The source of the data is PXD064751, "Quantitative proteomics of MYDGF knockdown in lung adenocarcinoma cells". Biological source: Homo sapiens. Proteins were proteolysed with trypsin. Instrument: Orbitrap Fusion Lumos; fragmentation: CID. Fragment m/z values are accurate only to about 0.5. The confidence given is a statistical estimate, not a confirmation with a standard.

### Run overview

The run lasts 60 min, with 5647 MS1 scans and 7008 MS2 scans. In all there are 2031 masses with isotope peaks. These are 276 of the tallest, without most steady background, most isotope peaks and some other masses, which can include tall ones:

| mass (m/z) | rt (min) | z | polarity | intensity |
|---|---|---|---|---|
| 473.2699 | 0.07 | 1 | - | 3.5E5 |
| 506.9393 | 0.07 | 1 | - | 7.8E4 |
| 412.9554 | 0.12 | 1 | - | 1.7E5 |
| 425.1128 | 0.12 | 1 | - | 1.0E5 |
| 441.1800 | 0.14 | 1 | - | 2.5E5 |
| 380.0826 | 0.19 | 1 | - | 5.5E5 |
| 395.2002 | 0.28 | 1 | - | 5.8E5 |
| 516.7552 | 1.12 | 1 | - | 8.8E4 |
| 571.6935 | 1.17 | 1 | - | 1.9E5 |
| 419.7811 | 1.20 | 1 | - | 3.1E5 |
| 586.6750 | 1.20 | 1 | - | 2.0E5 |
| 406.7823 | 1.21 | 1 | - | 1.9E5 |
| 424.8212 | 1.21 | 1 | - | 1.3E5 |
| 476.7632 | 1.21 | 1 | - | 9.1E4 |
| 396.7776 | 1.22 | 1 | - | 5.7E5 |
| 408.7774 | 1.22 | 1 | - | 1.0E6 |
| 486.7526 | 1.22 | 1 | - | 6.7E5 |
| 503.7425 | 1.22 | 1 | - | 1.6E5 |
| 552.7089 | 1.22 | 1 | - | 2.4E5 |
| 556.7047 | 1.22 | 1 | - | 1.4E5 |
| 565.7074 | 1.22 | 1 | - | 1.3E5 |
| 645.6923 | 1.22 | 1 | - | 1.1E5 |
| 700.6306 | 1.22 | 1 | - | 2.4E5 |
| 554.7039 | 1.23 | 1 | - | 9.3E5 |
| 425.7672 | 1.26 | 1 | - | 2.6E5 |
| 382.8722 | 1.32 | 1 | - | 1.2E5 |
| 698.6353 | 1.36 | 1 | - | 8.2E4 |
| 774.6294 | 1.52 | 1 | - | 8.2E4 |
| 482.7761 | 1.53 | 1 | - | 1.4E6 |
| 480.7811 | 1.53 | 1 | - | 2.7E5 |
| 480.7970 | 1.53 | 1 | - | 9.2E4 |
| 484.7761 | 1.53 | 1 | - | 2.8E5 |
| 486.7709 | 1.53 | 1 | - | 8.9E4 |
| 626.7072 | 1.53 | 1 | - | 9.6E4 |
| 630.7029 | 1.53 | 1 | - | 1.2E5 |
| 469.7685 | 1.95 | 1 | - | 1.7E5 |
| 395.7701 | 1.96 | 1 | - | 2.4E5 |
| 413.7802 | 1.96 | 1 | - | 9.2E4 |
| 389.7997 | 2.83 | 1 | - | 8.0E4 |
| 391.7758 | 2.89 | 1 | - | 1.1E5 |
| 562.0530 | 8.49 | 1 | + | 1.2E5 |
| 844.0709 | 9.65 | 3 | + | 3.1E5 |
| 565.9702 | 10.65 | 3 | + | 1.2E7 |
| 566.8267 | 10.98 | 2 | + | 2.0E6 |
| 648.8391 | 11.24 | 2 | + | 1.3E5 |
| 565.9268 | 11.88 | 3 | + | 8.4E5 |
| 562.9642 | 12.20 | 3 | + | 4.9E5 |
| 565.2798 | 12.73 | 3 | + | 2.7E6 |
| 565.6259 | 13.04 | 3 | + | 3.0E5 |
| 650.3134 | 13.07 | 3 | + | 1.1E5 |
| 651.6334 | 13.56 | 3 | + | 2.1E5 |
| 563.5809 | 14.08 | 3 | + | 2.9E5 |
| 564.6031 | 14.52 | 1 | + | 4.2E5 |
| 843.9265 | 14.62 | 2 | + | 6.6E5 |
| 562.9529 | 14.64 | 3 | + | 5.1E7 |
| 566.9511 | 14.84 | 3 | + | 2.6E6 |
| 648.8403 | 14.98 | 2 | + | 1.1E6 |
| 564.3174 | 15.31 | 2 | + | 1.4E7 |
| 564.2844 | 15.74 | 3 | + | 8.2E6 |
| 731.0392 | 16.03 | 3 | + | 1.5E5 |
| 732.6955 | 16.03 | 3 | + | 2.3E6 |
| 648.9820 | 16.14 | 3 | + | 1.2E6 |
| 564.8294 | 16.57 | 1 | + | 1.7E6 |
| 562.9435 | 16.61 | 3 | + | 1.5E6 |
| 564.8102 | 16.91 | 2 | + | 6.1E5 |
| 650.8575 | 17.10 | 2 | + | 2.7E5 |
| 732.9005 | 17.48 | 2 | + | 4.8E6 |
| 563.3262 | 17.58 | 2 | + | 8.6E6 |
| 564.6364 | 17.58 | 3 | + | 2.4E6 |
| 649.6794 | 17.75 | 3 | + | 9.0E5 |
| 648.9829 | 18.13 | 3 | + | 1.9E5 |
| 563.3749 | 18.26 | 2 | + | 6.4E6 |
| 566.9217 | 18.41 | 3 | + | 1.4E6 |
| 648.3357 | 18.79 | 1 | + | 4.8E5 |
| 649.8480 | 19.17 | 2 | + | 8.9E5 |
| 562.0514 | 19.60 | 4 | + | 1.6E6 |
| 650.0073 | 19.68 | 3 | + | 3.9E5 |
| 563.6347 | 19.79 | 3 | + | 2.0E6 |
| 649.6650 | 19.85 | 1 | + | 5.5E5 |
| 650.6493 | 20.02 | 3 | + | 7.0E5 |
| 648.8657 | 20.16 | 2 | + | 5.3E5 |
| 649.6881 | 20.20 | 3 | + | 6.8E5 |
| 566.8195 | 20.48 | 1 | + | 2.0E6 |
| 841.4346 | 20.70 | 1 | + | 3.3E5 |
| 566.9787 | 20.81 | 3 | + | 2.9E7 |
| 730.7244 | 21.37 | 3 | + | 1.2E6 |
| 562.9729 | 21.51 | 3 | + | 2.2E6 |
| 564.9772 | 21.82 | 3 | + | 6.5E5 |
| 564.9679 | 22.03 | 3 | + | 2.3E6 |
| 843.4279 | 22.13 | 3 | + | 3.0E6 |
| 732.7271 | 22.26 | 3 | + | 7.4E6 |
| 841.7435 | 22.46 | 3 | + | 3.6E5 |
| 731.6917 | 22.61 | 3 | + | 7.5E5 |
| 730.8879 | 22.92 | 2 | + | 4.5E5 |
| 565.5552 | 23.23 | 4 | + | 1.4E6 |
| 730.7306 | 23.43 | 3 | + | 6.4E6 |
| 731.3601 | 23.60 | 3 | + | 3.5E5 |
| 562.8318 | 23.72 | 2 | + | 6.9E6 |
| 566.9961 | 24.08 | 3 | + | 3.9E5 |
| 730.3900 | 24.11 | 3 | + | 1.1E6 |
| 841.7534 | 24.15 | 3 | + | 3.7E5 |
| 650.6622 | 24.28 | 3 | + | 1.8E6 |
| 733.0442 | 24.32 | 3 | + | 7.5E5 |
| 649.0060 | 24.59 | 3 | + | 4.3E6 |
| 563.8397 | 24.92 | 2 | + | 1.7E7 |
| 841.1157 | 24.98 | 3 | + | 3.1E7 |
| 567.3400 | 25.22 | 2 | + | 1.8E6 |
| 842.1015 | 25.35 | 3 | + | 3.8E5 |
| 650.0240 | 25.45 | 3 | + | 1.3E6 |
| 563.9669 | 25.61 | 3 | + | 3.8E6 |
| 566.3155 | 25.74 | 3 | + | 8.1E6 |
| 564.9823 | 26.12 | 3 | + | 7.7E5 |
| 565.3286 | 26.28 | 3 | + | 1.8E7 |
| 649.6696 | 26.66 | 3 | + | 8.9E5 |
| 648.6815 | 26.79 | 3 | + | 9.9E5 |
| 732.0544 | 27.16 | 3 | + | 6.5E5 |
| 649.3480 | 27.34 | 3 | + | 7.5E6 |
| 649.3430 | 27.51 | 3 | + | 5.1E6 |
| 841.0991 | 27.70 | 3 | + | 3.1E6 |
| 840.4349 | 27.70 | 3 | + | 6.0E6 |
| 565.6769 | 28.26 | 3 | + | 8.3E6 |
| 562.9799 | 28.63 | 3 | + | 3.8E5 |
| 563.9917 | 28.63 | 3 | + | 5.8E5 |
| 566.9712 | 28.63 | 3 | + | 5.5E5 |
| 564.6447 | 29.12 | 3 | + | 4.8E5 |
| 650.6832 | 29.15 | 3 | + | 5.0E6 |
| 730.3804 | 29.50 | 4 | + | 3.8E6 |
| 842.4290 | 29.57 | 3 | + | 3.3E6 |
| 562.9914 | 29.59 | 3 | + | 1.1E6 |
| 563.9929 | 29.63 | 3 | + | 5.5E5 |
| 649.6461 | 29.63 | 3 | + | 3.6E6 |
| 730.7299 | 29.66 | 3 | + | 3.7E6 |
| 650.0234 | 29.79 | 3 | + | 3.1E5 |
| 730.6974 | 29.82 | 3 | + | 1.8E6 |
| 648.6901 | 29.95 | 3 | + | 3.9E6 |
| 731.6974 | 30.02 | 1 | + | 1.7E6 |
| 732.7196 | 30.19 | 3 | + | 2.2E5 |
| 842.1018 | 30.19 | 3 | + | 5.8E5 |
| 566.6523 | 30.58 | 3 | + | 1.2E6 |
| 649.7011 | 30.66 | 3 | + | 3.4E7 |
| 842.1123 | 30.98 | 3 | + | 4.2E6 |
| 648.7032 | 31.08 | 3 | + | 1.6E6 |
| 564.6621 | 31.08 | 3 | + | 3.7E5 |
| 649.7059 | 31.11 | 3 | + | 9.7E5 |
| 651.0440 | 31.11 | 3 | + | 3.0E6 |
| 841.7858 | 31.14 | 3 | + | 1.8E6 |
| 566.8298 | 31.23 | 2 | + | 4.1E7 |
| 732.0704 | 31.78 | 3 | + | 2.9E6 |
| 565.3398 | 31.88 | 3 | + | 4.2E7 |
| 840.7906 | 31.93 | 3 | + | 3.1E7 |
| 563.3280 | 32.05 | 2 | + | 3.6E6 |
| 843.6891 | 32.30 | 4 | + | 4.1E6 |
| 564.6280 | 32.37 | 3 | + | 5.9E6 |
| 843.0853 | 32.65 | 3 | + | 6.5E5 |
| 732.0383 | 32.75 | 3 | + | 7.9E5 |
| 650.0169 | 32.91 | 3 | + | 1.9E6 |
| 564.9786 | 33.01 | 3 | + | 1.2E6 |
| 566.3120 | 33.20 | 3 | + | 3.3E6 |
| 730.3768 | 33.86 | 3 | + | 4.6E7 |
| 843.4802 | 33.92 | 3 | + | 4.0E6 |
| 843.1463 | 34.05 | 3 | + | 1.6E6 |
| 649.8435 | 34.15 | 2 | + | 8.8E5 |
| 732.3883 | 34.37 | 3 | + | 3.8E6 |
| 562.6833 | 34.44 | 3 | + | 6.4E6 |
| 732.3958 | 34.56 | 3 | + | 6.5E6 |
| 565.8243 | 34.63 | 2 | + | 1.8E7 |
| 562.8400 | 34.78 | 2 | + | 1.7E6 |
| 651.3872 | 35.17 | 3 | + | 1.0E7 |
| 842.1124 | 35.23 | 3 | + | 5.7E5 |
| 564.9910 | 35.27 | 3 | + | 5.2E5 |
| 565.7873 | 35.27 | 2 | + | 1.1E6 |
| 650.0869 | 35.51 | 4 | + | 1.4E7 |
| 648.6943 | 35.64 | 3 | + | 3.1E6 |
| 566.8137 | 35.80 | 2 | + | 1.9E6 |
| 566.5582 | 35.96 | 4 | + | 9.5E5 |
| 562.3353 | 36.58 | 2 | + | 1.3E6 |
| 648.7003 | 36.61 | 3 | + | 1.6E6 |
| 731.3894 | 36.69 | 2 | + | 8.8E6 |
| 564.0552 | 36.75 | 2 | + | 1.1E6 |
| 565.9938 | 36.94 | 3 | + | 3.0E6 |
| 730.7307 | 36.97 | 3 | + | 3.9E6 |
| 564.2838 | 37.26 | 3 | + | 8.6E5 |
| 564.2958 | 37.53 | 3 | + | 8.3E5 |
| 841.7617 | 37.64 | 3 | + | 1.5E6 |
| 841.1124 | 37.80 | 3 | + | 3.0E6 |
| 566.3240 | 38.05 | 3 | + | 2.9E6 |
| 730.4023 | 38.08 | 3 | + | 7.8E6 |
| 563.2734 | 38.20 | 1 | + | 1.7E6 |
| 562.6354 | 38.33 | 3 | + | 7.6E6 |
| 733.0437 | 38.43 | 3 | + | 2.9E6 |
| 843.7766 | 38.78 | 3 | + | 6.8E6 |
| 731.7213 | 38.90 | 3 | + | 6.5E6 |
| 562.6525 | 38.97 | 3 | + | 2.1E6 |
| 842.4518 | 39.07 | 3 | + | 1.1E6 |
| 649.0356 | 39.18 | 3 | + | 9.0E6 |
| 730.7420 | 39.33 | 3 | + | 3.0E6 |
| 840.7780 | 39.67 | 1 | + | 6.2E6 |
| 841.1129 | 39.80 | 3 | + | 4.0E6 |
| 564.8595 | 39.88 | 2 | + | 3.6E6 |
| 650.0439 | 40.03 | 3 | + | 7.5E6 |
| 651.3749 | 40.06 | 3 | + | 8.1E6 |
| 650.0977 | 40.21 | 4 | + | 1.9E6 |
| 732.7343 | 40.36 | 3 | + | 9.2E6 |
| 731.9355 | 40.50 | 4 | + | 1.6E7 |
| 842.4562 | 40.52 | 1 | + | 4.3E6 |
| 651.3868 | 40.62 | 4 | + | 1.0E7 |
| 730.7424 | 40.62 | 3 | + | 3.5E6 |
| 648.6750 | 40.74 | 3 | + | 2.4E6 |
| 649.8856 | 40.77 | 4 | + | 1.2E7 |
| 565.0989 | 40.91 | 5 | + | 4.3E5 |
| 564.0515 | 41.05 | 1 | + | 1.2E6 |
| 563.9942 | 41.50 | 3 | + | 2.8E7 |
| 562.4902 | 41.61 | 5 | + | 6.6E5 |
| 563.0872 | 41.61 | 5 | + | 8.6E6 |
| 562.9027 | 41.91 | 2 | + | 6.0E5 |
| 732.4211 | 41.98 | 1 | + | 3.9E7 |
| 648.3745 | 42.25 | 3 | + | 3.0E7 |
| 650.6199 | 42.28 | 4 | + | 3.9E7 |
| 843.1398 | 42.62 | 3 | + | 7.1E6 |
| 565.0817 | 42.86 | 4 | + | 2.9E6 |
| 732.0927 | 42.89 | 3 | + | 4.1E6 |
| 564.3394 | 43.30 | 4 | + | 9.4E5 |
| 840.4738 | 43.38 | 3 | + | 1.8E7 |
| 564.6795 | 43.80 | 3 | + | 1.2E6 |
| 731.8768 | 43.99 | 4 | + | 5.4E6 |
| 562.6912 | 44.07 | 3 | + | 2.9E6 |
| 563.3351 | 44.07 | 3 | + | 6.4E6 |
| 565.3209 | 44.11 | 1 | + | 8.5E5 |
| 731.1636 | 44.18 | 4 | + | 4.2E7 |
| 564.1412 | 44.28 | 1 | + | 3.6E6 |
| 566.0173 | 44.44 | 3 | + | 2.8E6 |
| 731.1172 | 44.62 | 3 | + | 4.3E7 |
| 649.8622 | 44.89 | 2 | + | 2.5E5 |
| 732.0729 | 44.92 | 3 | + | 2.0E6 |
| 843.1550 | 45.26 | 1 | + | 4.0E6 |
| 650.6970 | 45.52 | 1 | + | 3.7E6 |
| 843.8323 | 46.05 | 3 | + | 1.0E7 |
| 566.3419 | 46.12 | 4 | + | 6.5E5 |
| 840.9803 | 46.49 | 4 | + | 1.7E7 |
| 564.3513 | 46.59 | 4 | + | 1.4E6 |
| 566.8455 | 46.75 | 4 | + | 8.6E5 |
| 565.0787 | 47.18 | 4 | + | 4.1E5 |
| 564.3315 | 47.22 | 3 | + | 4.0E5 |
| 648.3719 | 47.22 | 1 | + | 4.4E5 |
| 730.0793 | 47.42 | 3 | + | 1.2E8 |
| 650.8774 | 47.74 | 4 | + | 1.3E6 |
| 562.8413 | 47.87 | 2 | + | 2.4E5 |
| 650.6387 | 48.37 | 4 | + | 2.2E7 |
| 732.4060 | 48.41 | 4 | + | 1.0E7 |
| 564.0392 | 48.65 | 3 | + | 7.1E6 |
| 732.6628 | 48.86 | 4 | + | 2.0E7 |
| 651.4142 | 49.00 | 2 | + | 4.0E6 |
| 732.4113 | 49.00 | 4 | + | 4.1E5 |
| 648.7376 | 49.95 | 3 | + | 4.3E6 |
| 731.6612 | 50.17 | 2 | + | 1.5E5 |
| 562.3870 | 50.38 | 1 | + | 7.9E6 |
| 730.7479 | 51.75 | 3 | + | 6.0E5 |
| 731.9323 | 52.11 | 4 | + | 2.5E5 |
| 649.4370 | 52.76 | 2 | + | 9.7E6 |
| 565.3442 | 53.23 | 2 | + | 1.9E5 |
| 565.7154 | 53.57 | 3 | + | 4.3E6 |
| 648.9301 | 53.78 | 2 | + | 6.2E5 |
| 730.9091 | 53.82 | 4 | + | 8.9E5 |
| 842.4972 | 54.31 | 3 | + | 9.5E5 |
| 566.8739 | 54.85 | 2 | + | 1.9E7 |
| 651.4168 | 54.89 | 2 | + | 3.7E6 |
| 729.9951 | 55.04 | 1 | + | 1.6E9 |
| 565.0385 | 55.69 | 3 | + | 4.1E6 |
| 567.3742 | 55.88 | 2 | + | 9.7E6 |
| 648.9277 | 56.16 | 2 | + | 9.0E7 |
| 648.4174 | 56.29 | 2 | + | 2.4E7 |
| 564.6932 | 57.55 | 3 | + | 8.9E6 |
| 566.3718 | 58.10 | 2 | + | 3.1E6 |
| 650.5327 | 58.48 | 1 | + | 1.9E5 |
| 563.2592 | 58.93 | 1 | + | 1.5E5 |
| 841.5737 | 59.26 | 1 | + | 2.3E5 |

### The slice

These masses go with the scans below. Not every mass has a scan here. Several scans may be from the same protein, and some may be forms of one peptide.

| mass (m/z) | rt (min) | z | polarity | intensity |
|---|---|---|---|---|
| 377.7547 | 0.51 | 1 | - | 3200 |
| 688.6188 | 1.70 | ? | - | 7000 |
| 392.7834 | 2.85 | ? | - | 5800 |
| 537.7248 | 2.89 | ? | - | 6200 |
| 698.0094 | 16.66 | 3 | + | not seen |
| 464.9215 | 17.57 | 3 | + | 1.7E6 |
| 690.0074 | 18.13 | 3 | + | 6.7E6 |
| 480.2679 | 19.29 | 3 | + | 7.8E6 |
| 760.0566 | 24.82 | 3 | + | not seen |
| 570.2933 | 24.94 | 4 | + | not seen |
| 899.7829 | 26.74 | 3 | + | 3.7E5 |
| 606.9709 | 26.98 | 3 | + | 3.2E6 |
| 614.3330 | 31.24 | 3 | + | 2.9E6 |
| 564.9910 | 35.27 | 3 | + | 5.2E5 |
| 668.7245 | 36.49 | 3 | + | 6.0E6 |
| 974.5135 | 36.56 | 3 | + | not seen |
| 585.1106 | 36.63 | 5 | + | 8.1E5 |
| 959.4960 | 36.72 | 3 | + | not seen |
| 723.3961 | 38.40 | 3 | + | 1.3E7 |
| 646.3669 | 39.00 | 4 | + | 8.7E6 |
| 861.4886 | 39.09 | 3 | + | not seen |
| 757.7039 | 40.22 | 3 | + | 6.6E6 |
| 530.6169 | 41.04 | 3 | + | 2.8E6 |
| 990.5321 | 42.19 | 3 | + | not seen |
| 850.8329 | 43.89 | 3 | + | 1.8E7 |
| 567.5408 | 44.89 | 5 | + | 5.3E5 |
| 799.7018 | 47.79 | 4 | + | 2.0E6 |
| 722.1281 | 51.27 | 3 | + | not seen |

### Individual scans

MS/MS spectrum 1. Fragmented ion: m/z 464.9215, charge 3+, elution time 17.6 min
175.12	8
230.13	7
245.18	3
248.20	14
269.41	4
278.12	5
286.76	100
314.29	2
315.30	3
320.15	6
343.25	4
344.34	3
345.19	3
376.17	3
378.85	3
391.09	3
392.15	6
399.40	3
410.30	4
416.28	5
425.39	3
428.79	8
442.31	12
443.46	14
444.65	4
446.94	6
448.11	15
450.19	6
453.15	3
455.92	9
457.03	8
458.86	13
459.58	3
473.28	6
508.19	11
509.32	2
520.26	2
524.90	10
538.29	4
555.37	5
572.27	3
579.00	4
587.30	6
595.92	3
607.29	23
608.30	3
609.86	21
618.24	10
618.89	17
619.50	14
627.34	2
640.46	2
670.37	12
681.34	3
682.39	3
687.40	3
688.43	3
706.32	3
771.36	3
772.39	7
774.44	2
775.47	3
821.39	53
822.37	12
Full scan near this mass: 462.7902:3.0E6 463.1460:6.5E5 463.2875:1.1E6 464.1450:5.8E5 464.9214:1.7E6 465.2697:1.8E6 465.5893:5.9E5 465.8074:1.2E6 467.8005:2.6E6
Likeliest peptide: (tmt)-DM(diox)VVDIQRR
Confidence: good, 90%
Next best: none close
Source protein: Nuclear migration protein nudC (NUDC, Q9Y266)
Peaks accounted for: {"y1": 175.12, "y4": 572.27, "y4++": 286.76, "y5": 687.40, "y7++": 443.46, "y8++": 524.90, "b1": 345.19, "b2": 508.19, "b3": 607.29, "b4": 706.32, "b5": 821.39, "b8++": 609.86, "y3-NH3": 442.31, "y5-NH3": 670.37, "b2 isotope": 509.32, "b3 isotope": 608.30, "b5 isotope": 822.37}

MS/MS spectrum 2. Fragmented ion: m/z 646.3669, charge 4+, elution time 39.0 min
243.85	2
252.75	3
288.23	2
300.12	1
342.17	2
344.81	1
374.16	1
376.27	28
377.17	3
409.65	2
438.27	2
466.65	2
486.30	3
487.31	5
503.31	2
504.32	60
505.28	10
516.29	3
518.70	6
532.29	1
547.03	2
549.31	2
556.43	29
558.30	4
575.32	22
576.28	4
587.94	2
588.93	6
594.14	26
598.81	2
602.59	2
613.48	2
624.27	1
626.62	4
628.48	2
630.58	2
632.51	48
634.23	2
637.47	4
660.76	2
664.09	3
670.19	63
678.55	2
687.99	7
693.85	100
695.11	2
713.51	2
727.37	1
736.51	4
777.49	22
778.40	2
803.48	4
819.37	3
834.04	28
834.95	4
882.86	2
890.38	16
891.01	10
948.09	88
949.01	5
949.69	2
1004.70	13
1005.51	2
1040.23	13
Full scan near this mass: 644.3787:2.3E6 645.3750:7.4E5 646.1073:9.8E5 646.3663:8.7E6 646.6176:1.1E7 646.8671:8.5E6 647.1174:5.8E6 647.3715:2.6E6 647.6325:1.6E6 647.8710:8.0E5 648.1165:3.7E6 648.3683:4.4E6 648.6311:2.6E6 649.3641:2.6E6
Likeliest peptide: (tmt)-M(diox)VLAAAGGVEHQQLLDLAQK(tmt)
Confidence: speculative, 35%
Next best: none close
Source protein: Cytochrome b-c1 complex subunit 1, mitochondrial (UQCRC1, P31930), if the peptide is right
Peaks accounted for: {"y1": 376.27, "y2": 504.32, "y2++": 252.75, "y3": 575.32, "y3++": 288.23, "y5": 803.48, "b12++": 713.51, "b13++": 777.49, "b14++": 834.04, "b15++": 890.38, "b16++": 948.09, "b17++": 1004.70, "b18++": 1040.23, "y2-H2O": 486.30, "y2-NH3": 487.31, "y3-NH3": 558.30, "y1 isotope": 377.17, "y2 isotope": 505.28, "y3 isotope": 576.28}

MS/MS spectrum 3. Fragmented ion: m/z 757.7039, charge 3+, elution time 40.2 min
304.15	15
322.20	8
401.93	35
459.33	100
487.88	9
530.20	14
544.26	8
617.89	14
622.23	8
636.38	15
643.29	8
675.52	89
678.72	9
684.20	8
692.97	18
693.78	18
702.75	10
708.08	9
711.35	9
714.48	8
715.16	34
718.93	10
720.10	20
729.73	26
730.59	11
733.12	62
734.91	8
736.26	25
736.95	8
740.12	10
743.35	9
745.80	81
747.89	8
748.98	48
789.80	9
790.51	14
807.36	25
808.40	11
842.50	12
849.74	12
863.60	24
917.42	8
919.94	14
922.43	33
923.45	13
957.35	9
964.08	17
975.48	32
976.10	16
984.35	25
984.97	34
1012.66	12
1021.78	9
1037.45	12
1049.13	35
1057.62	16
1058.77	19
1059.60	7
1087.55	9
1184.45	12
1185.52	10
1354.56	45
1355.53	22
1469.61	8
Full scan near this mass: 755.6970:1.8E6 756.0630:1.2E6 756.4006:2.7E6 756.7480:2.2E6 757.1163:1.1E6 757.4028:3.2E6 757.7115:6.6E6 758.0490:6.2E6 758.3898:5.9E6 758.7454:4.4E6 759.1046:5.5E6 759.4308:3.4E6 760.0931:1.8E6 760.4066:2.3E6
Likeliest peptide: (tmt)-PFRGDDGIFDDNFIEER
Confidence: firm, 99%
Next best: none close
Source protein: Sorting nexin-3 (SNX3, O60493)
Peaks accounted for: {"y2": 304.15, "y6": 807.36, "y7": 922.43, "y8": 1037.45, "y9": 1184.45, "y11": 1354.56, "y12": 1469.61, "b5++": 401.93, "b6": 917.42, "b6++": 459.33, "b7++": 487.88, "b8": 1087.55, "b8++": 544.26, "b9++": 617.89, "b10++": 675.52, "b11++": 733.12, "b12++": 789.80, "b13++": 863.60, "b14++": 919.94, "b15++": 984.35, "b16++": 1049.13, "y16-H2O++": 964.08, "b7-NH3": 957.35, "b15-H2O++": 975.48, "y6 isotope": 808.40, "y7 isotope": 923.45, "y9 isotope": 1185.52, "y11 isotope": 1355.53}

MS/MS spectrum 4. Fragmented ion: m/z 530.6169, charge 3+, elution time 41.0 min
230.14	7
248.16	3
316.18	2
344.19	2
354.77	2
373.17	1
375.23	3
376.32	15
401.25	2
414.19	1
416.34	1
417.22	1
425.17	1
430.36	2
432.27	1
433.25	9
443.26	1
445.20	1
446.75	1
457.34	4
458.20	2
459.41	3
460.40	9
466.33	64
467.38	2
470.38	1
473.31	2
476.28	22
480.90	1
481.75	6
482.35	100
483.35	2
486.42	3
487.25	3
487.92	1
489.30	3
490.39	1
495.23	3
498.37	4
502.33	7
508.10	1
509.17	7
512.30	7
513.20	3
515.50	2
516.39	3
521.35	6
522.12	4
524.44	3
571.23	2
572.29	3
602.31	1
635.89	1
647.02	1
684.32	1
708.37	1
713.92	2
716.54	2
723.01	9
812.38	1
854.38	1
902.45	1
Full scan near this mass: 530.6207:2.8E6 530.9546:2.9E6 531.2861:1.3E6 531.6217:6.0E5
Likeliest peptide: no peptide assigned

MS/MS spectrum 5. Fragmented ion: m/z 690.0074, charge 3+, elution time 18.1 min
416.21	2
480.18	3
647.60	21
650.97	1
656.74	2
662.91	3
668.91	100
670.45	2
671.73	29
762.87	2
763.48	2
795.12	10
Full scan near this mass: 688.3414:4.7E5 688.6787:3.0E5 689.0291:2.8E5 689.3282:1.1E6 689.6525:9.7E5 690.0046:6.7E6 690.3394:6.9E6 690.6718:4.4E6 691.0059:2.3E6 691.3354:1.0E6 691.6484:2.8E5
Likeliest peptide: (tmt)-DVILREM(ox)QENDASM(ox)R
Confidence: tentative, 60%
Next best: none close
Source protein: Cytochrome b-c1 complex subunit 1, mitochondrial (UQCRC1, P31930), if the peptide is right
Peaks accounted for: {"y4": 480.18, "b4": 670.45, "b11++": 795.12, "a2": 416.21, "b9-H2O++ or b9-NH3++": 671.73}

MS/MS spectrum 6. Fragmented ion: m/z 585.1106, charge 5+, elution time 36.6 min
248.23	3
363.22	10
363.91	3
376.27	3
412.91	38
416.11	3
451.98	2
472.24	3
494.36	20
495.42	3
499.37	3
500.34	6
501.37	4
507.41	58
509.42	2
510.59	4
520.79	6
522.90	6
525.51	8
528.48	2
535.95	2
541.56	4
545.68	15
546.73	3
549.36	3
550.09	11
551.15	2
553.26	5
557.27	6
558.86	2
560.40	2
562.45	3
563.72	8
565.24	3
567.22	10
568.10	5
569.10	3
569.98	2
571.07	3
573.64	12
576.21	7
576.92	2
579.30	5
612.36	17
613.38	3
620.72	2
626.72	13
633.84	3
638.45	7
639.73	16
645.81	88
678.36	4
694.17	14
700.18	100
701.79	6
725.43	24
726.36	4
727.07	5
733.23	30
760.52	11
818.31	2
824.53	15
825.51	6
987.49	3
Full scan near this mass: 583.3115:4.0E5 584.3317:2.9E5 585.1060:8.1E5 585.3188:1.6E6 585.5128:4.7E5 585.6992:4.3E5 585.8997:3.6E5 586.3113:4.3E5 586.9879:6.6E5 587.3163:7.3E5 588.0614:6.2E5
Likeliest peptide: (tmt)-TPALIVYGDQDPM(ox)GQTSFEHLK(tmt)
Confidence: firm, 99%
Next best: none close
Source protein: Putative protein-lysine deacylase ABHD14B (ABHD14B, Q96IU4)
Peaks accounted for: {"y1": 376.27, "y11++": 760.52, "y11+++": 507.41, "y15+++": 645.81, "y16+++": 700.18, "y17+++": 733.23, "b3": 499.37, "b4": 612.36, "b5": 725.43, "b5++": 363.22, "b6": 824.53, "b6++": 412.91, "b7": 987.49, "b7++": 494.36, "y16-H2O+++": 694.17, "y12+++ or y7++": 545.68, "b4 isotope": 613.38, "b5 isotope": 726.36, "b6 isotope": 825.51}

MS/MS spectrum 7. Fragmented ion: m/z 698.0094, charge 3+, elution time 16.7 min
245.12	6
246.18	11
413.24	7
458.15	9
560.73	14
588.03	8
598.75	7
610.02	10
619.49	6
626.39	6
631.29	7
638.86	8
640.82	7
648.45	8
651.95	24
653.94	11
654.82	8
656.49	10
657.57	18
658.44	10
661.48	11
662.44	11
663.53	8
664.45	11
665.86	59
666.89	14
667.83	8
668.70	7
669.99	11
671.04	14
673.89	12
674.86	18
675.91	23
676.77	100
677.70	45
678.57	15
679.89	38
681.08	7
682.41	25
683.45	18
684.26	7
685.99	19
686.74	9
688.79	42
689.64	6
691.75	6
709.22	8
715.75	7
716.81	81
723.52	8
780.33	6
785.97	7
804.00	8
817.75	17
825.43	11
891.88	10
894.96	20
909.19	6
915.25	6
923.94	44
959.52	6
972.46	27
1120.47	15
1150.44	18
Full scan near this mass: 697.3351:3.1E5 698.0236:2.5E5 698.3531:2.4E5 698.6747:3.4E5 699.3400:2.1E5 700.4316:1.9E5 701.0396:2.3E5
Likeliest peptide: (tmt)-AET(-h2o)LAGAM(ox)PNEAGGHPDAR
Confidence: tentative, 50%
Next best: (tmt)-AE(-h2o)TLAGAM(ox)PNEAGGHPDAR - speculative, 35%
Source protein: FH1/FH2 domain-containing protein 1 (FHOD1, Q9Y613)
Peaks accounted for (first sequence): {"y2": 246.18, "y4": 458.15, "y7": 709.22, "y8": 780.33, "y9": 909.19, "y11": 1120.47, "y11++": 560.73, "y13++": 669.99, "b4": 626.39, "b7": 825.43, "b8": 972.46, "b15++": 817.75, "b17++": 923.94, "b18++": 959.52}

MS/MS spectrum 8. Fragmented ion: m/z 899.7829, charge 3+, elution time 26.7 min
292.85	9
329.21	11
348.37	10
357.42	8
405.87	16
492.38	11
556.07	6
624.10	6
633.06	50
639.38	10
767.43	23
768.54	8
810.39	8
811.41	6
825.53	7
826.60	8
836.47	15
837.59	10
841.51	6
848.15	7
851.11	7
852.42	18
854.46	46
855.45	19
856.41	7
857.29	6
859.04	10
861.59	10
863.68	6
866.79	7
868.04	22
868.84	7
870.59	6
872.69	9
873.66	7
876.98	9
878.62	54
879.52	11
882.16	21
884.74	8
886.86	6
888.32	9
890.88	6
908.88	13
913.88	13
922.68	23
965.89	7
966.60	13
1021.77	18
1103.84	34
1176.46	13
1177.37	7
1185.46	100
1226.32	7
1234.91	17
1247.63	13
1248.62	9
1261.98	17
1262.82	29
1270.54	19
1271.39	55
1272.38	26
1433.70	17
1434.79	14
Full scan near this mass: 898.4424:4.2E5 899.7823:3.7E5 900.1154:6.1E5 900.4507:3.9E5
Likeliest peptide: (tmt)-VYFQSPPGAAGEGPGGADD(-h2o)EGPVRR
Confidence: tentative, 45%
Next best: (tmt)-VYFQSPPGAAGEGPGGADDE(-h2o)GPVRR - speculative, 20%; (tmt)-VYFQSPPGAAGEGPGGAD(-h2o)DEGPVRR - speculative, 20%
Source protein: Protein phosphatase 1 regulatory subunit 14B (PPP1R14B, Q96C90)
Peaks accounted for (first sequence): {"y5++": 292.85, "y6++": 357.42, "y7": 810.39, "y7++": 405.87, "y13++": 633.06, "y18++": 825.53, "y20++": 922.68, "y21++": 965.89, "y23++": 1103.84, "y24++": 1185.46, "b1": 329.21, "b2": 492.38, "b3": 639.38, "b4": 767.43, "b5": 854.46, "b10": 1247.63, "b12": 1433.70, "b17++": 886.86, "b24++": 1261.98, "b5-H2O": 836.47, "y20-NH3++ or y20-H2O++": 913.88, "b4 isotope": 768.54, "b5-H2O isotope": 837.59, "b5 isotope": 855.45, "b10 isotope": 1248.62, "b12 isotope": 1434.79}

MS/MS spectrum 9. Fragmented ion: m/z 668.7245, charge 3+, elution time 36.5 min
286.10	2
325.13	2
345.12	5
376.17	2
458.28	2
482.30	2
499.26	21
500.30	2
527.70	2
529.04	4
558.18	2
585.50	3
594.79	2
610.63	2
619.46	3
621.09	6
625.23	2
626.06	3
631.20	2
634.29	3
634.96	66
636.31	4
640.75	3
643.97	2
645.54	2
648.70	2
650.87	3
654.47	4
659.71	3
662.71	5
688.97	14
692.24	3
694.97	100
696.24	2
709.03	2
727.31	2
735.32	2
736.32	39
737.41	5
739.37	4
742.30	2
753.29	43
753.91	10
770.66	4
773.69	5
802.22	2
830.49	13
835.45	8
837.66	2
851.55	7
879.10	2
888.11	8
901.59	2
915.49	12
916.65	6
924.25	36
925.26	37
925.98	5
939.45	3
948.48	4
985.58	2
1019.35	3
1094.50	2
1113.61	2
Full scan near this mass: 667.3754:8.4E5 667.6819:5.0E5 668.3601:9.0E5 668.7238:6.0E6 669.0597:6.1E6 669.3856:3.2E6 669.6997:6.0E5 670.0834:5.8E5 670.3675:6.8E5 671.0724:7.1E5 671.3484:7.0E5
Likeliest peptide: (tmt)-DLYDVLAK(tmt)EPVQR
Confidence: firm, 99%
Next best: none close
Source protein: [F-actin]-monooxygenase MICAL1 (MICAL1, Q8TDZ2)
Peaks accounted for: {"y4": 499.26, "y6": 985.58, "y8++": 585.50, "y9++": 634.96, "y12++": 830.49, "b1": 345.12, "b4": 736.32, "b5": 835.45, "b6": 948.48, "b8++": 688.97, "b9++": 753.29, "b11++": 851.55, "b12++": 915.49, "y4 isotope": 500.30, "b4 isotope": 737.41}

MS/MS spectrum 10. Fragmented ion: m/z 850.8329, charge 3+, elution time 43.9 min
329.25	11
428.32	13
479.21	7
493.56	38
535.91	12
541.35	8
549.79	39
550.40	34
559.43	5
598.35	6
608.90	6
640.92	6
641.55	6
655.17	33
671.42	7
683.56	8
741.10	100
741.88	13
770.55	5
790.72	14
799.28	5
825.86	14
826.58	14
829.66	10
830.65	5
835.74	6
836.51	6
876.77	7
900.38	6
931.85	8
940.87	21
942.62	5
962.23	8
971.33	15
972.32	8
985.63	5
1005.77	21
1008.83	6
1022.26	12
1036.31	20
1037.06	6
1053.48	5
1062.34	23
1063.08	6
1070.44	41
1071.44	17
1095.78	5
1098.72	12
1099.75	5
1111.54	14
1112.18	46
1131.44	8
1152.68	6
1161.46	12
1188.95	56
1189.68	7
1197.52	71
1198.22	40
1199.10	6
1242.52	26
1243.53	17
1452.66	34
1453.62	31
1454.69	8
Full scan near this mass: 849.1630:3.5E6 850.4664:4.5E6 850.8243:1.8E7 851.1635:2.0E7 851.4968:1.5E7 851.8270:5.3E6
Likeliest peptide: (tmt)-VVLSK(tmt)LPIGDVATQYFADR
Confidence: firm, 99%
Next best: none close
Source protein: T-complex protein 1 subunit eta (CCT7, Q99832)
Peaks accounted for: {"y6": 799.28, "y7": 900.38, "y8": 971.33, "y9": 1070.44, "y9++": 535.91, "y11": 1242.52, "y13": 1452.66, "y15++": 962.23, "y16++": 1005.77, "y17++": 1062.34, "y18++": 1111.54, "b1": 329.25, "b2": 428.32, "b3": 541.35, "b5": 985.63, "b5++": 493.56, "b6": 1098.72, "b6++": 549.79, "b7++": 598.35, "b8++": 655.17, "b9++": 683.56, "b10++": 741.10, "b11++": 790.72, "b12++": 825.86, "b13++": 876.77, "b14++": 940.87, "b15++": 1022.26, "b16++": 1095.78, "b17++": 1131.44, "b18++": 1188.95, "b14-H2O++ or b14-NH3++": 931.85, "y8 isotope": 972.32, "y9 isotope": 1071.44, "b6 isotope": 1099.75, "y11 isotope": 1243.53, "y13 isotope": 1453.62}

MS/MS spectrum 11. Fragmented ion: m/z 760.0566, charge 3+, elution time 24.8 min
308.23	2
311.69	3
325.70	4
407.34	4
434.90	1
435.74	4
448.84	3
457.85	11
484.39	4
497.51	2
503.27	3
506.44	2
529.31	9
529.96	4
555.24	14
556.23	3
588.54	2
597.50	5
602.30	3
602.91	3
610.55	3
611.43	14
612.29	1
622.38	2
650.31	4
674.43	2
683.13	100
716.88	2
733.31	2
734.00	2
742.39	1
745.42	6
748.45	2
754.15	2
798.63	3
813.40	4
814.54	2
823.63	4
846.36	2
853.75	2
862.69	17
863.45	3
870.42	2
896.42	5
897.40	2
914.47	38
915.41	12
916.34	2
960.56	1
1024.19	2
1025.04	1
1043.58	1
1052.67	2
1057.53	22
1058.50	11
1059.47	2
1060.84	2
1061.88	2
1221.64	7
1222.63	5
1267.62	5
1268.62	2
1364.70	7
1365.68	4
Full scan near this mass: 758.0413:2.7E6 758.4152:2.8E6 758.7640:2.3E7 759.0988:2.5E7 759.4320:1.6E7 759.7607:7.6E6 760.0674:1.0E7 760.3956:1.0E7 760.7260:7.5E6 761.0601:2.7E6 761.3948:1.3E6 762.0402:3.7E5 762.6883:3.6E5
Likeliest peptide: (tmt)-EGPHYTPPIPNYQPPEGR
Confidence: firm, 99%
Next best: none close
Source protein: Large ribosomal subunit protein mL40 (MRPL40, Q9NQ50)
Peaks accounted for: {"y5": 555.24, "y7": 846.36, "y9": 1057.53, "y9++": 529.31, "y11": 1267.62, "y12": 1364.70, "y12++": 683.13, "y13++": 733.31, "b4": 650.31, "b4++": 325.70, "b5": 813.40, "b5++": 407.34, "b6": 914.47, "b6++": 457.85, "b9": 1221.64, "b9++": 611.43, "b12++": 798.63, "b13++": 862.69, "b16++": 1024.19, "b6-H2O": 896.42, "b9-H2O++": 602.30, "y5 isotope": 556.23, "b5 isotope": 814.54, "b6-H2O isotope": 897.40, "b6 isotope": 915.41, "y9 isotope": 1058.50, "b9 isotope": 1222.63, "y11 isotope": 1268.62, "y12 isotope": 1365.68}

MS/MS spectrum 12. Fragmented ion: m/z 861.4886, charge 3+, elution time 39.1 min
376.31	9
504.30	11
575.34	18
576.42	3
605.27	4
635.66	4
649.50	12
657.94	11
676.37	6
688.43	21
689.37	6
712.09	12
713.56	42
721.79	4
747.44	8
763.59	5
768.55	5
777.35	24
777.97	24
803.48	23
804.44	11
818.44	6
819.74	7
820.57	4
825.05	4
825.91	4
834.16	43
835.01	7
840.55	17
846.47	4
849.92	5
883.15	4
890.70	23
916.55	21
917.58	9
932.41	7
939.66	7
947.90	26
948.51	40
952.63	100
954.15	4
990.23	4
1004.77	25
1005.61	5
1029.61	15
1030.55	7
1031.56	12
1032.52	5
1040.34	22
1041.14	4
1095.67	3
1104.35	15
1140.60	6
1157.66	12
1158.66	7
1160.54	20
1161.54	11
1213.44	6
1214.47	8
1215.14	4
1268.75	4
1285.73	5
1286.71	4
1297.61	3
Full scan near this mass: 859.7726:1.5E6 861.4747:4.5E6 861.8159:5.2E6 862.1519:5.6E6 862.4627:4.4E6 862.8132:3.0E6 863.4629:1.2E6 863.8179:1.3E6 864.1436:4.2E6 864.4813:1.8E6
Likeliest peptide: (tmt)-M(diox)VLAAAGGVEHQQLLDLAQK(tmt)
Confidence: good, 90%
Next best: none close
Source protein: Cytochrome b-c1 complex subunit 1, mitochondrial (UQCRC1, P31930)
Peaks accounted for: {"y1": 376.31, "y2": 504.30, "y3": 575.34, "y4": 688.43, "y5": 803.48, "y6": 916.55, "y7": 1029.61, "y8": 1157.66, "y9": 1285.73, "y10++": 712.09, "y12++": 825.91, "y14++": 883.15, "y16++": 954.15, "b3": 605.27, "b4": 676.37, "b5": 747.44, "b6": 818.44, "b8": 932.41, "b9": 1031.56, "b10": 1160.54, "b11": 1297.61, "b11++": 649.50, "b12++": 713.56, "b13++": 777.35, "b14++": 834.16, "b15++": 890.70, "b16++": 947.90, "b17++": 1004.77, "b18++": 1040.34, "b19++": 1104.35, "y9-NH3": 1268.75, "y3 isotope": 576.42, "y4 isotope": 689.37, "y5 isotope": 804.44, "y6 isotope": 917.58, "y7 isotope": 1030.55, "b9 isotope": 1032.52, "y8 isotope": 1158.66, "b10 isotope": 1161.54, "y9 isotope": 1286.71}

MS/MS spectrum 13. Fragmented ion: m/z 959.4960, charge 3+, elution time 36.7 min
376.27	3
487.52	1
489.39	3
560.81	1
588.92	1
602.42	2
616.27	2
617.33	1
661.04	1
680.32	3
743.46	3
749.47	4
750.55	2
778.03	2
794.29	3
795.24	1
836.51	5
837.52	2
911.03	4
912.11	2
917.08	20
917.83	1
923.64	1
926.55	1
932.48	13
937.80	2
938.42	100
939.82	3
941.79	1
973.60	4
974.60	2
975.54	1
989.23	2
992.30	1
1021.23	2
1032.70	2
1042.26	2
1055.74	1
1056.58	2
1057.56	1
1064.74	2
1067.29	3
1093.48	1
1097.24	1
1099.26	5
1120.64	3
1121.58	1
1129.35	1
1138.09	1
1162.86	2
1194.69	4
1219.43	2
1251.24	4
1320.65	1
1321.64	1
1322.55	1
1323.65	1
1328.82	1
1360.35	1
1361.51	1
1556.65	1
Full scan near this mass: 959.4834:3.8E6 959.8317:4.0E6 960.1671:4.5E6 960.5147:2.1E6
Likeliest peptide: (tmt)-STM(ox)DNPTTTQYASLM(ox)HSFILK(tmt)
Confidence: firm, 99%
Next best: none close
Source protein: Dynein light chain roadblock-type 1 (DYNLRB1, Q9NP97)
Peaks accounted for: {"y1": 376.27, "y2": 489.39, "y3": 602.42, "y4": 749.47, "y5": 836.51, "y6": 973.60, "y7": 1120.64, "y17++": 1099.26, "b4": 680.32, "b5": 794.29, "b11++": 743.46, "b17++": 1064.74, "b20++": 1251.24, "y4 isotope": 750.55, "b5 isotope": 795.24, "y5 isotope": 837.52, "y6 isotope": 974.60, "y7 isotope": 1121.58}

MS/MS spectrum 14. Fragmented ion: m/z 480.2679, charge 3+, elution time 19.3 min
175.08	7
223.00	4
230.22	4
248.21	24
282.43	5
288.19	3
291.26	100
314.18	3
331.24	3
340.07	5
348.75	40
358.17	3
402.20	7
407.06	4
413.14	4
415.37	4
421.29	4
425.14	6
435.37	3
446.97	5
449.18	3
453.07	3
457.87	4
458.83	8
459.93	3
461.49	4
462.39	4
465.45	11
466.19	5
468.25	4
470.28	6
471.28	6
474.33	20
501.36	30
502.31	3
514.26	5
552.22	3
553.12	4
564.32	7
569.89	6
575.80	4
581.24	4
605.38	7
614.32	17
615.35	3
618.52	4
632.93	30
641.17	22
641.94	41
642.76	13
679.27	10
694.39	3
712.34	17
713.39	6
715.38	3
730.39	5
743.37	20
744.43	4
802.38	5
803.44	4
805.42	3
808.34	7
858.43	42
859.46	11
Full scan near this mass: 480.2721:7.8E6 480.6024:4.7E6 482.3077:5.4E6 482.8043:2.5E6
Likeliest peptide: (tmt)-ATVLEDSYRR
Confidence: firm, 99%
Next best: none close
Source protein: Isoform 4 of E3 ubiquitin-protein ligase NEDD4 (NEDD4, P46934-4) (or a close relative)
Peaks accounted for: {"y1": 175.08, "y2": 331.24, "y4": 581.24, "y4++": 291.26, "y5++": 348.75, "y6++": 413.14, "y9++": 569.89, "b2": 402.20, "b3": 501.36, "b4": 614.32, "b5": 743.37, "b6": 858.43, "b9++": 632.93, "y2-NH3": 314.18, "y5-NH3": 679.27, "precursor-H2O+++": 474.33, "b3 isotope": 502.31, "b4 isotope": 615.35, "b5 isotope": 744.43, "b6 isotope": 859.46}

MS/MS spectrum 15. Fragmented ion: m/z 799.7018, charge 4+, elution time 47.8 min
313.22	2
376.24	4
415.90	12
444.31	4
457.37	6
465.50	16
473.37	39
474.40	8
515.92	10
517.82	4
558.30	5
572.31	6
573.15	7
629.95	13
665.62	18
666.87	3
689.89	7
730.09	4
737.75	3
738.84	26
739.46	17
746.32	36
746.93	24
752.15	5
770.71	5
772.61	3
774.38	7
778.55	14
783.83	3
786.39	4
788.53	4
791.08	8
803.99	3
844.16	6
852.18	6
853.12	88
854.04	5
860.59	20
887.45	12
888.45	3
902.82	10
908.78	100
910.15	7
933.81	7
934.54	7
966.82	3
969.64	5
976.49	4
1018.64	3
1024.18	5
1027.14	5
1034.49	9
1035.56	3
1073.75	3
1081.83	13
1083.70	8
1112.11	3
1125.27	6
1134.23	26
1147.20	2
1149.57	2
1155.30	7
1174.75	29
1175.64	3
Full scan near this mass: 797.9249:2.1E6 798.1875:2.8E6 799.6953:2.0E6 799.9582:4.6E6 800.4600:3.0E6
Likeliest peptide: (tmt)-TLESNLFDDNIDIFADLTVK(tmt)PK(tmt)
Confidence: firm, 99%
Next best: none close
Source protein: WASH complex subunit 2A (WASHC2A, Q641Q2) (or a close relative)
Peaks accounted for: {"y1": 376.24, "y2": 473.37, "y3++": 415.90, "y4++": 465.50, "y5++": 515.92, "y7++": 629.95, "y8++": 665.62, "y9++": 738.84, "y11++": 853.12, "y13++": 966.82, "y14++": 1024.18, "y15++": 1081.83, "y16++": 1155.30, "b2": 444.31, "b5": 774.38, "b6": 887.45, "b7": 1034.49, "b8": 1149.57, "b11++": 746.32, "b12++": 803.99, "b13++": 860.59, "b15++": 969.64, "b16++": 1027.14, "b17++": 1083.70, "b18++": 1134.23, "b19-H2O++": 1174.75, "y2 isotope": 474.40, "b6 isotope": 888.45, "b7 isotope": 1035.56}

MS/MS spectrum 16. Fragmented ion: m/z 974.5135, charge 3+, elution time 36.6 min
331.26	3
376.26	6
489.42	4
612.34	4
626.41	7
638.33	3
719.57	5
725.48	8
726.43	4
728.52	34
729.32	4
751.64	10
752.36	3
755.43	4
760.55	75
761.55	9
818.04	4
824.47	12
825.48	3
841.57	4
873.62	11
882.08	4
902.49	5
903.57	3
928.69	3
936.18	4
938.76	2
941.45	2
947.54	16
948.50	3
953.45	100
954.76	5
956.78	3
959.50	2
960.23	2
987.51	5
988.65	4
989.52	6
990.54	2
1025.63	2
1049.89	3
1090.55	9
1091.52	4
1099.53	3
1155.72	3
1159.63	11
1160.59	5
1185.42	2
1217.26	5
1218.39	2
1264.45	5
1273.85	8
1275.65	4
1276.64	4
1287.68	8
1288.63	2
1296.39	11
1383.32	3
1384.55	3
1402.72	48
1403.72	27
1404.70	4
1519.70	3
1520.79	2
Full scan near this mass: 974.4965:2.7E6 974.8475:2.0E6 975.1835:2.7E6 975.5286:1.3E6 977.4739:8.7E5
The same neutral mass as scan 6, at another charge and at about the same time. The peaks in common include that scan's b4, b5, b6, b7, y1 and y11++.
Likeliest peptide: (tmt)-TPALIVYGDQDPM(ox)GQTSFEHLK(tmt)
Confidence: firm, 99%
Next best: none close
Source protein: Putative protein-lysine deacylase ABHD14B (ABHD14B, Q96IU4)
Peaks accounted for: {"y1": 376.26, "y2": 489.42, "y3": 626.41, "y4": 755.43, "y5": 902.49, "y6": 989.52, "y7": 1090.55, "y9": 1275.65, "y9++": 638.33, "y11": 1519.70, "y11++": 760.55, "y12++": 818.04, "y13++": 882.08, "y18++": 1155.72, "y21++": 1296.39, "b1": 331.26, "b4": 612.34, "b5": 725.48, "b6": 824.47, "b7": 987.51, "b9": 1159.63, "b10": 1287.68, "b11": 1402.72, "b20++": 1217.26, "y11-H2O++": 751.64, "y13-NH3++": 873.62, "b5 isotope": 726.43, "b6 isotope": 825.48, "y5 isotope": 903.57, "b7 isotope": 988.65, "y6 isotope": 990.54, "y7 isotope": 1091.52, "b9 isotope": 1160.59, "b10 isotope": 1288.63, "b11 isotope": 1403.72, "y11 isotope": 1520.79}

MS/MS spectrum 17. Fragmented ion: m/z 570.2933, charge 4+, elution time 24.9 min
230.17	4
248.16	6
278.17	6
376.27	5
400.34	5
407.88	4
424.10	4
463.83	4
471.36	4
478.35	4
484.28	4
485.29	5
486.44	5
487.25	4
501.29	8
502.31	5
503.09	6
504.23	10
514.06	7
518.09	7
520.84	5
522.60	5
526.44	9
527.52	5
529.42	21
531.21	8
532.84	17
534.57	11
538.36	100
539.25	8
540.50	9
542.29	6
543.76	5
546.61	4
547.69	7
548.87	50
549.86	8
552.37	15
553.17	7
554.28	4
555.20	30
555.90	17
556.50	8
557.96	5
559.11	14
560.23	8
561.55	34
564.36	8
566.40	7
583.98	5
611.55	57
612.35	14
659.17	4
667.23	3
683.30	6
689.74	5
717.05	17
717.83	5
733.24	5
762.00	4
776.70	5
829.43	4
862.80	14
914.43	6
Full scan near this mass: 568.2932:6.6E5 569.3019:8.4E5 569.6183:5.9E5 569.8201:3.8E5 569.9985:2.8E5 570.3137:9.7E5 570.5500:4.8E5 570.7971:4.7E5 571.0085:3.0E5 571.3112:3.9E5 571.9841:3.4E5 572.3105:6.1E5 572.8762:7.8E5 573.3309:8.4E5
Same neutral mass as scan 11, at another charge and at about the same time. Shared peaks include scan 11's b6, b9++, b13++, y5 and y9++.
Likeliest peptide: (tmt)-EGPHYTPPIPNYQPPEGR
Confidence: good, 90%
Next best: none close
Source protein: Large ribosomal subunit protein mL40 (MRPL40, Q9NQ50)
Peaks accounted for: {"y5": 555.20, "y6": 683.30, "y9++": 529.42, "b6": 914.43, "b9++": 611.55, "b11++": 717.05, "b13++": 862.80, "a3": 485.29}

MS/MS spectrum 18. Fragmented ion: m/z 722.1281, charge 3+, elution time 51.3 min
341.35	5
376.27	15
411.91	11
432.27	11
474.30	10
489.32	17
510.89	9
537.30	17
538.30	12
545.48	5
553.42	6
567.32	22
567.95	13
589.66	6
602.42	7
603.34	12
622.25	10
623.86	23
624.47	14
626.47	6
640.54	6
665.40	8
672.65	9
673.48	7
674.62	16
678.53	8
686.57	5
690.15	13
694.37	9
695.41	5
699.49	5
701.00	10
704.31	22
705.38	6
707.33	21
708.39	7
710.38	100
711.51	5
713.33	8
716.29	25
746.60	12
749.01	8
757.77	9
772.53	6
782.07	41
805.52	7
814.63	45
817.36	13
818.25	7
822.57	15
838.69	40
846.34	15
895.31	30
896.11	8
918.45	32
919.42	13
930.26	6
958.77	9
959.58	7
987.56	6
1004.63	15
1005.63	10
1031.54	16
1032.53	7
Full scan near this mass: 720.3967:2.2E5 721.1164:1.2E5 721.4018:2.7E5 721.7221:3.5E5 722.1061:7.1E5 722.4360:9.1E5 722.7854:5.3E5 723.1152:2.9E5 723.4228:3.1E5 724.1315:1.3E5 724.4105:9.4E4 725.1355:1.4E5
Likeliest peptide: (tmt)-RLPILPTLLTTLEVSLR
Confidence: firm, 99%
Next best: none close
Source protein: Nucleoporin NUP188 (NUP188, Q5SRE5)
Peaks accounted for: {"y4": 474.30, "y5": 603.34, "y7": 817.36, "y8": 918.45, "y9": 1031.54, "b5": 822.57, "b5++": 411.91, "b7++": 510.89, "b8++": 567.32, "b10++": 674.62, "b13++": 846.34, "b14++": 895.31, "b5-NH3": 805.52, "b10-H2O++": 665.40, "b12-H2O++": 772.53, "b9++ or y11++": 623.86, "y7 isotope": 818.25, "y9 isotope": 1032.53}

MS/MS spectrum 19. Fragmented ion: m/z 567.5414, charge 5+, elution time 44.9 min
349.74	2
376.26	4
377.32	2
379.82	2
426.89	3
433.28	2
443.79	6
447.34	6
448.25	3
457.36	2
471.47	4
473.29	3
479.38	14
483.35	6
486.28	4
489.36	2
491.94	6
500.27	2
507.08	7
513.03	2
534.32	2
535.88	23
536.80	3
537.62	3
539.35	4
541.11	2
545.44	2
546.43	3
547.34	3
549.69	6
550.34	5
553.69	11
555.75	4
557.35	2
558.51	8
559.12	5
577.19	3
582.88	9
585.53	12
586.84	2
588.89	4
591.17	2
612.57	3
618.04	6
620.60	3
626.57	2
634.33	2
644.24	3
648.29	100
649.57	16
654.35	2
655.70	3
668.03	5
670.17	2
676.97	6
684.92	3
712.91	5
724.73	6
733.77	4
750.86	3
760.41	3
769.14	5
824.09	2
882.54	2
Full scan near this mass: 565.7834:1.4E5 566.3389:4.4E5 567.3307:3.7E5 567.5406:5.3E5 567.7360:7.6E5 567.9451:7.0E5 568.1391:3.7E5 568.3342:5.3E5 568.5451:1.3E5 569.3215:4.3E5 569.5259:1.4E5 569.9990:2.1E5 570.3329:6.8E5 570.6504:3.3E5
Likeliest peptide: (tmt)-LQLNGNLQLELAQVLAQERPK(tmt)
Confidence: firm, 99%
Next best: none close
Source protein: Fatty acid synthase (FASN, P49327)
Peaks accounted for: {"y1": 376.26, "y2": 473.29, "y6++": 479.38, "y7++": 535.88, "y8++": 585.53, "y9++": 649.57}

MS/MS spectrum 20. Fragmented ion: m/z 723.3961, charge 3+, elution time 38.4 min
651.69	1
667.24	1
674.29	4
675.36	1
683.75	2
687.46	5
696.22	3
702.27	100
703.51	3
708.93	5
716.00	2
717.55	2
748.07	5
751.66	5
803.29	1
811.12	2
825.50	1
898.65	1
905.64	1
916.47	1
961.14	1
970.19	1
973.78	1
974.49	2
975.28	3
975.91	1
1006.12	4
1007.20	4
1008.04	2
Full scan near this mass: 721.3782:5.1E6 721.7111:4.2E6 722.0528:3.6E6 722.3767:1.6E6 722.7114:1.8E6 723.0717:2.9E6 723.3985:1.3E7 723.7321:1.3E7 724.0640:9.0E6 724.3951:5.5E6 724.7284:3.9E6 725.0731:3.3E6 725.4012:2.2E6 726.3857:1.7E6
Likeliest peptide: (tmt)-EVTDEIVK(tmt)EFM(ox)TPR
Confidence: good, 90%
Next best: none close
Source protein: Tryptophan--tRNA ligase, cytoplasmic (WARS1, P23381)
Peaks accounted for: {"y10++": 748.07, "b4": 674.29, "b9++": 751.66, "precursor-H2O+++": 717.55, "b4 isotope": 675.36}

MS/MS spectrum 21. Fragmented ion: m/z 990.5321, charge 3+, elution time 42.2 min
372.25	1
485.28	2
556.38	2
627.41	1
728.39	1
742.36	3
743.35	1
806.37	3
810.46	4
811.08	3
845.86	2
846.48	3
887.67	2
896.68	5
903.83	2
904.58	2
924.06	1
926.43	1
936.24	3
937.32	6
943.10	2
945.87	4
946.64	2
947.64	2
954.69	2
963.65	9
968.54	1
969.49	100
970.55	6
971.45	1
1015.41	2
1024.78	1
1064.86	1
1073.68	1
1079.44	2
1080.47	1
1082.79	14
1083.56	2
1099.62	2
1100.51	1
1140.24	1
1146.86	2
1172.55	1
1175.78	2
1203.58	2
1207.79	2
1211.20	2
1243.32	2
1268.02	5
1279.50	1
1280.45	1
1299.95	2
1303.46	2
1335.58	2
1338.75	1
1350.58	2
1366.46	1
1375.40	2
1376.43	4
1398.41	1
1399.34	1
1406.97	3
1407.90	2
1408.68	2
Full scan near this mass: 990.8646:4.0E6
Likeliest peptide: (tmt)-AALAATLEEYK(tmt)ATVASDQIEM(ox)NR
Confidence: firm, 99%
Next best: none close
Source protein: Cytospin-A (SPECC1L, Q69YQ0)
Peaks accounted for: {"y6": 806.37, "y9": 1079.44, "y14++": 936.24, "b9": 1099.62, "b11++": 810.46, "b13++": 896.68, "b17++": 1082.79, "y9 isotope": 1080.47, "b9 isotope": 1100.51}

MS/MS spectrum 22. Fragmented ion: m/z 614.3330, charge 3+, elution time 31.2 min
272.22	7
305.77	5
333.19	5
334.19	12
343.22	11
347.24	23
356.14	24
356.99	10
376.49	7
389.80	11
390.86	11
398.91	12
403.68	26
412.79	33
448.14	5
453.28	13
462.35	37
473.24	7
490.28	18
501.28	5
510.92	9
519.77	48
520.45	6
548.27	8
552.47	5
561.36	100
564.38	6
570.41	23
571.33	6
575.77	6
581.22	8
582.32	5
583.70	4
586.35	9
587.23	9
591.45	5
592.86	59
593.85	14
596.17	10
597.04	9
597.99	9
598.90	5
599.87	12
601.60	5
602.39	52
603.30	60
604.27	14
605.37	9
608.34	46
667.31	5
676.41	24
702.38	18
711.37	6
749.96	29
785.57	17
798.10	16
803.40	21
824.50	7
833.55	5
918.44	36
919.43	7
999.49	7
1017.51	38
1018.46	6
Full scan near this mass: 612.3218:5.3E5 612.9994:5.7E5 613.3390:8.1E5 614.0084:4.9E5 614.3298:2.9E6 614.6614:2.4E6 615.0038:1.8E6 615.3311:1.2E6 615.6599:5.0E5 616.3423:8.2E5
Likeliest peptide: (tmt)-QDHTIVDTVLM(ox)APR
Confidence: firm, 99%
Next best: none close
Source protein: Integrin beta-4 (ITGB4, P16144)
Peaks accounted for: {"y2": 272.22, "y3": 343.22, "y4": 490.28, "y5": 603.30, "y6": 702.38, "y7": 803.40, "y8": 918.44, "y9": 1017.51, "b2": 473.24, "b3++": 305.77, "b4": 711.37, "b4++": 356.14, "b5": 824.50, "b5++": 412.79, "b6++": 462.35, "b7++": 519.77, "b8++": 570.41, "b11++": 749.96, "b12++": 785.57, "y5-NH3": 586.35, "y9-H2O": 999.49, "b7-H2O++": 510.92, "b8-H2O++": 561.36, "b10-H2O++": 667.31, "precursor-H2O+++": 608.34, "y5 isotope": 604.27, "y8 isotope": 919.43, "y9 isotope": 1018.46}

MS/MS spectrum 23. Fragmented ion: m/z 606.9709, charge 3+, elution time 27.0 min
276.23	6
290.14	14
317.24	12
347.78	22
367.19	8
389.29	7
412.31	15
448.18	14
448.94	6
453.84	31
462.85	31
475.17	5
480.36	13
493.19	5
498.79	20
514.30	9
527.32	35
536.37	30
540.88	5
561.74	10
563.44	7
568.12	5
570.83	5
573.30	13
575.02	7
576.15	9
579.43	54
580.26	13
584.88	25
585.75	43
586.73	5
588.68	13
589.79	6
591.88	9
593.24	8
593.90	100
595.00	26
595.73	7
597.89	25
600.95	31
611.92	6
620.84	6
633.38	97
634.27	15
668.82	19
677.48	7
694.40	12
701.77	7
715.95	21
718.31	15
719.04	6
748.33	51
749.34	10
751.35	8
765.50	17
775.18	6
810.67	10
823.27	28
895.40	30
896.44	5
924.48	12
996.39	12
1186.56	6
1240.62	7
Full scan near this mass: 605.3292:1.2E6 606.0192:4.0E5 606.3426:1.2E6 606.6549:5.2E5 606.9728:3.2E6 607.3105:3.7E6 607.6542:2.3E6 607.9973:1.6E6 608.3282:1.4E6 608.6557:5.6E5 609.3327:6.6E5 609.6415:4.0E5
Likeliest peptide: (tmt)-HLVDETM(ox)DPFVDR
Confidence: firm, 99%
Next best: none close
Source protein: Nucleoporin NUP188 (NUP188, Q5SRE5)
Peaks accounted for: {"y2": 290.14, "y3": 389.29, "y5": 633.38, "y5++": 317.24, "y6": 748.33, "y7": 895.40, "y7++": 448.18, "y8": 996.39, "y8++": 498.79, "y9++": 563.44, "y10": 1240.62, "y10++": 620.84, "b1": 367.19, "b2": 480.36, "b3": 579.43, "b4": 694.40, "b4++": 347.78, "b5++": 412.31, "b6": 924.48, "b6++": 462.85, "b8": 1186.56, "b8++": 593.90, "b10++": 715.95, "b11++": 765.50, "y10-H2O++": 611.92, "b6-H2O++": 453.84, "b7-H2O++": 527.32, "b8-H2O++": 584.88, "y4 or b7++": 536.37, "y12-NH3++ or y12-H2O++": 718.31, "b12++ or b5": 823.27, "precursor-H2O+++": 600.95, "b3 isotope": 580.26, "y5 isotope": 634.27, "y6 isotope": 749.34, "y7 isotope": 896.44}

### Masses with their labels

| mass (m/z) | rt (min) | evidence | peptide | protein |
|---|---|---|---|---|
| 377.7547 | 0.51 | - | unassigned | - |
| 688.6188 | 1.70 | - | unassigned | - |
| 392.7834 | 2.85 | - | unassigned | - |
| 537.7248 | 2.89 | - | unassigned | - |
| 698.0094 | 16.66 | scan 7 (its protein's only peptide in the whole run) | (tmt)-AET(-h2o)LAGAM(ox)PNEAGGHPDAR (site uncertain) | FHOD1 (rests on one peptide) |
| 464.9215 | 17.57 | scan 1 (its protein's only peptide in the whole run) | (tmt)-DM(diox)VVDIQRR | NUDC (rests on one peptide) |
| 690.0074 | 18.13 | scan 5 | (tmt)-DVILREM(ox)QENDASM(ox)R (uncertain) | UQCRC1, if the peptide is right |
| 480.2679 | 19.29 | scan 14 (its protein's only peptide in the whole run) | (tmt)-ATVLEDSYRR | NEDD4 (or a close relative) (rests on one peptide) |
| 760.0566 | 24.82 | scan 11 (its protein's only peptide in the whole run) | (tmt)-EGPHYTPPIPNYQPPEGR | MRPL40 (rests on one peptide) |
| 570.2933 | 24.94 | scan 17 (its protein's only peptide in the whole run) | (tmt)-EGPHYTPPIPNYQPPEGR | MRPL40 (rests on one peptide) |
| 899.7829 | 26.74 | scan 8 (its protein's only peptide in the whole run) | (tmt)-VYFQSPPGAAGEGPGGADD(-h2o)EGPVRR (site uncertain) | PPP1R14B (rests on one peptide) |
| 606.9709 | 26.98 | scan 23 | (tmt)-HLVDETM(ox)DPFVDR | NUP188 |
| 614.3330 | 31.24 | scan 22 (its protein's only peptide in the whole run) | (tmt)-QDHTIVDTVLM(ox)APR | ITGB4 (rests on one peptide) |
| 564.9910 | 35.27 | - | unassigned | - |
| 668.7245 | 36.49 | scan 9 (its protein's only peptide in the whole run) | (tmt)-DLYDVLAK(tmt)EPVQR | MICAL1 (rests on one peptide) |
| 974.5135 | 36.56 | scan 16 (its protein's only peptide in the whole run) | (tmt)-TPALIVYGDQDPM(ox)GQTSFEHLK(tmt) | ABHD14B (rests on one peptide) |
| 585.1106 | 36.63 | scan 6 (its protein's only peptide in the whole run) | (tmt)-TPALIVYGDQDPM(ox)GQTSFEHLK(tmt) | ABHD14B (rests on one peptide) |
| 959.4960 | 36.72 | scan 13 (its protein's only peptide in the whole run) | (tmt)-STM(ox)DNPTTTQYASLM(ox)HSFILK(tmt) | DYNLRB1 (rests on one peptide) |
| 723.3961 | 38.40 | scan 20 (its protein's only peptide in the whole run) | (tmt)-EVTDEIVK(tmt)EFM(ox)TPR | WARS1 (rests on one peptide) |
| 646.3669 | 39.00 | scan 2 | (tmt)-M(diox)VLAAAGGVEHQQLLDLAQK(tmt) (only a guess) | UQCRC1, if the peptide is right |
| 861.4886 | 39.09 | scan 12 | (tmt)-M(diox)VLAAAGGVEHQQLLDLAQK(tmt) | UQCRC1 |
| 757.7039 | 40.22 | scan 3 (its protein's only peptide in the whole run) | (tmt)-PFRGDDGIFDDNFIEER | SNX3 (rests on one peptide) |
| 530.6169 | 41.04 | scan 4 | unassigned | - |
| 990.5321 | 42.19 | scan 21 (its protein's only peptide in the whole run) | (tmt)-AALAATLEEYK(tmt)ATVASDQIEM(ox)NR | SPECC1L (rests on one peptide) |
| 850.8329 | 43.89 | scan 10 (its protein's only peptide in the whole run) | (tmt)-VVLSK(tmt)LPIGDVATQYFADR | CCT7 (rests on one peptide) |
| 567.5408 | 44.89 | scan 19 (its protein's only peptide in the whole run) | (tmt)-LQLNGNLQLELAQVLAQERPK(tmt) | FASN (rests on one peptide) |
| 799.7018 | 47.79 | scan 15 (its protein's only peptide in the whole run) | (tmt)-TLESNLFDDNIDIFADLTVK(tmt)PK(tmt) | WASHC2A (or a close relative) (rests on one peptide) |
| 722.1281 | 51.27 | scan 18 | (tmt)-RLPILPTLLTTLEVSLR | NUP188 |

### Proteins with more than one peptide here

- Scans 18 and 23: 2 peptides of Nucleoporin NUP188 (NUP188, Q5SRE5). These scans cover residues 252-264 and 1309-1325 of its 1749 residues.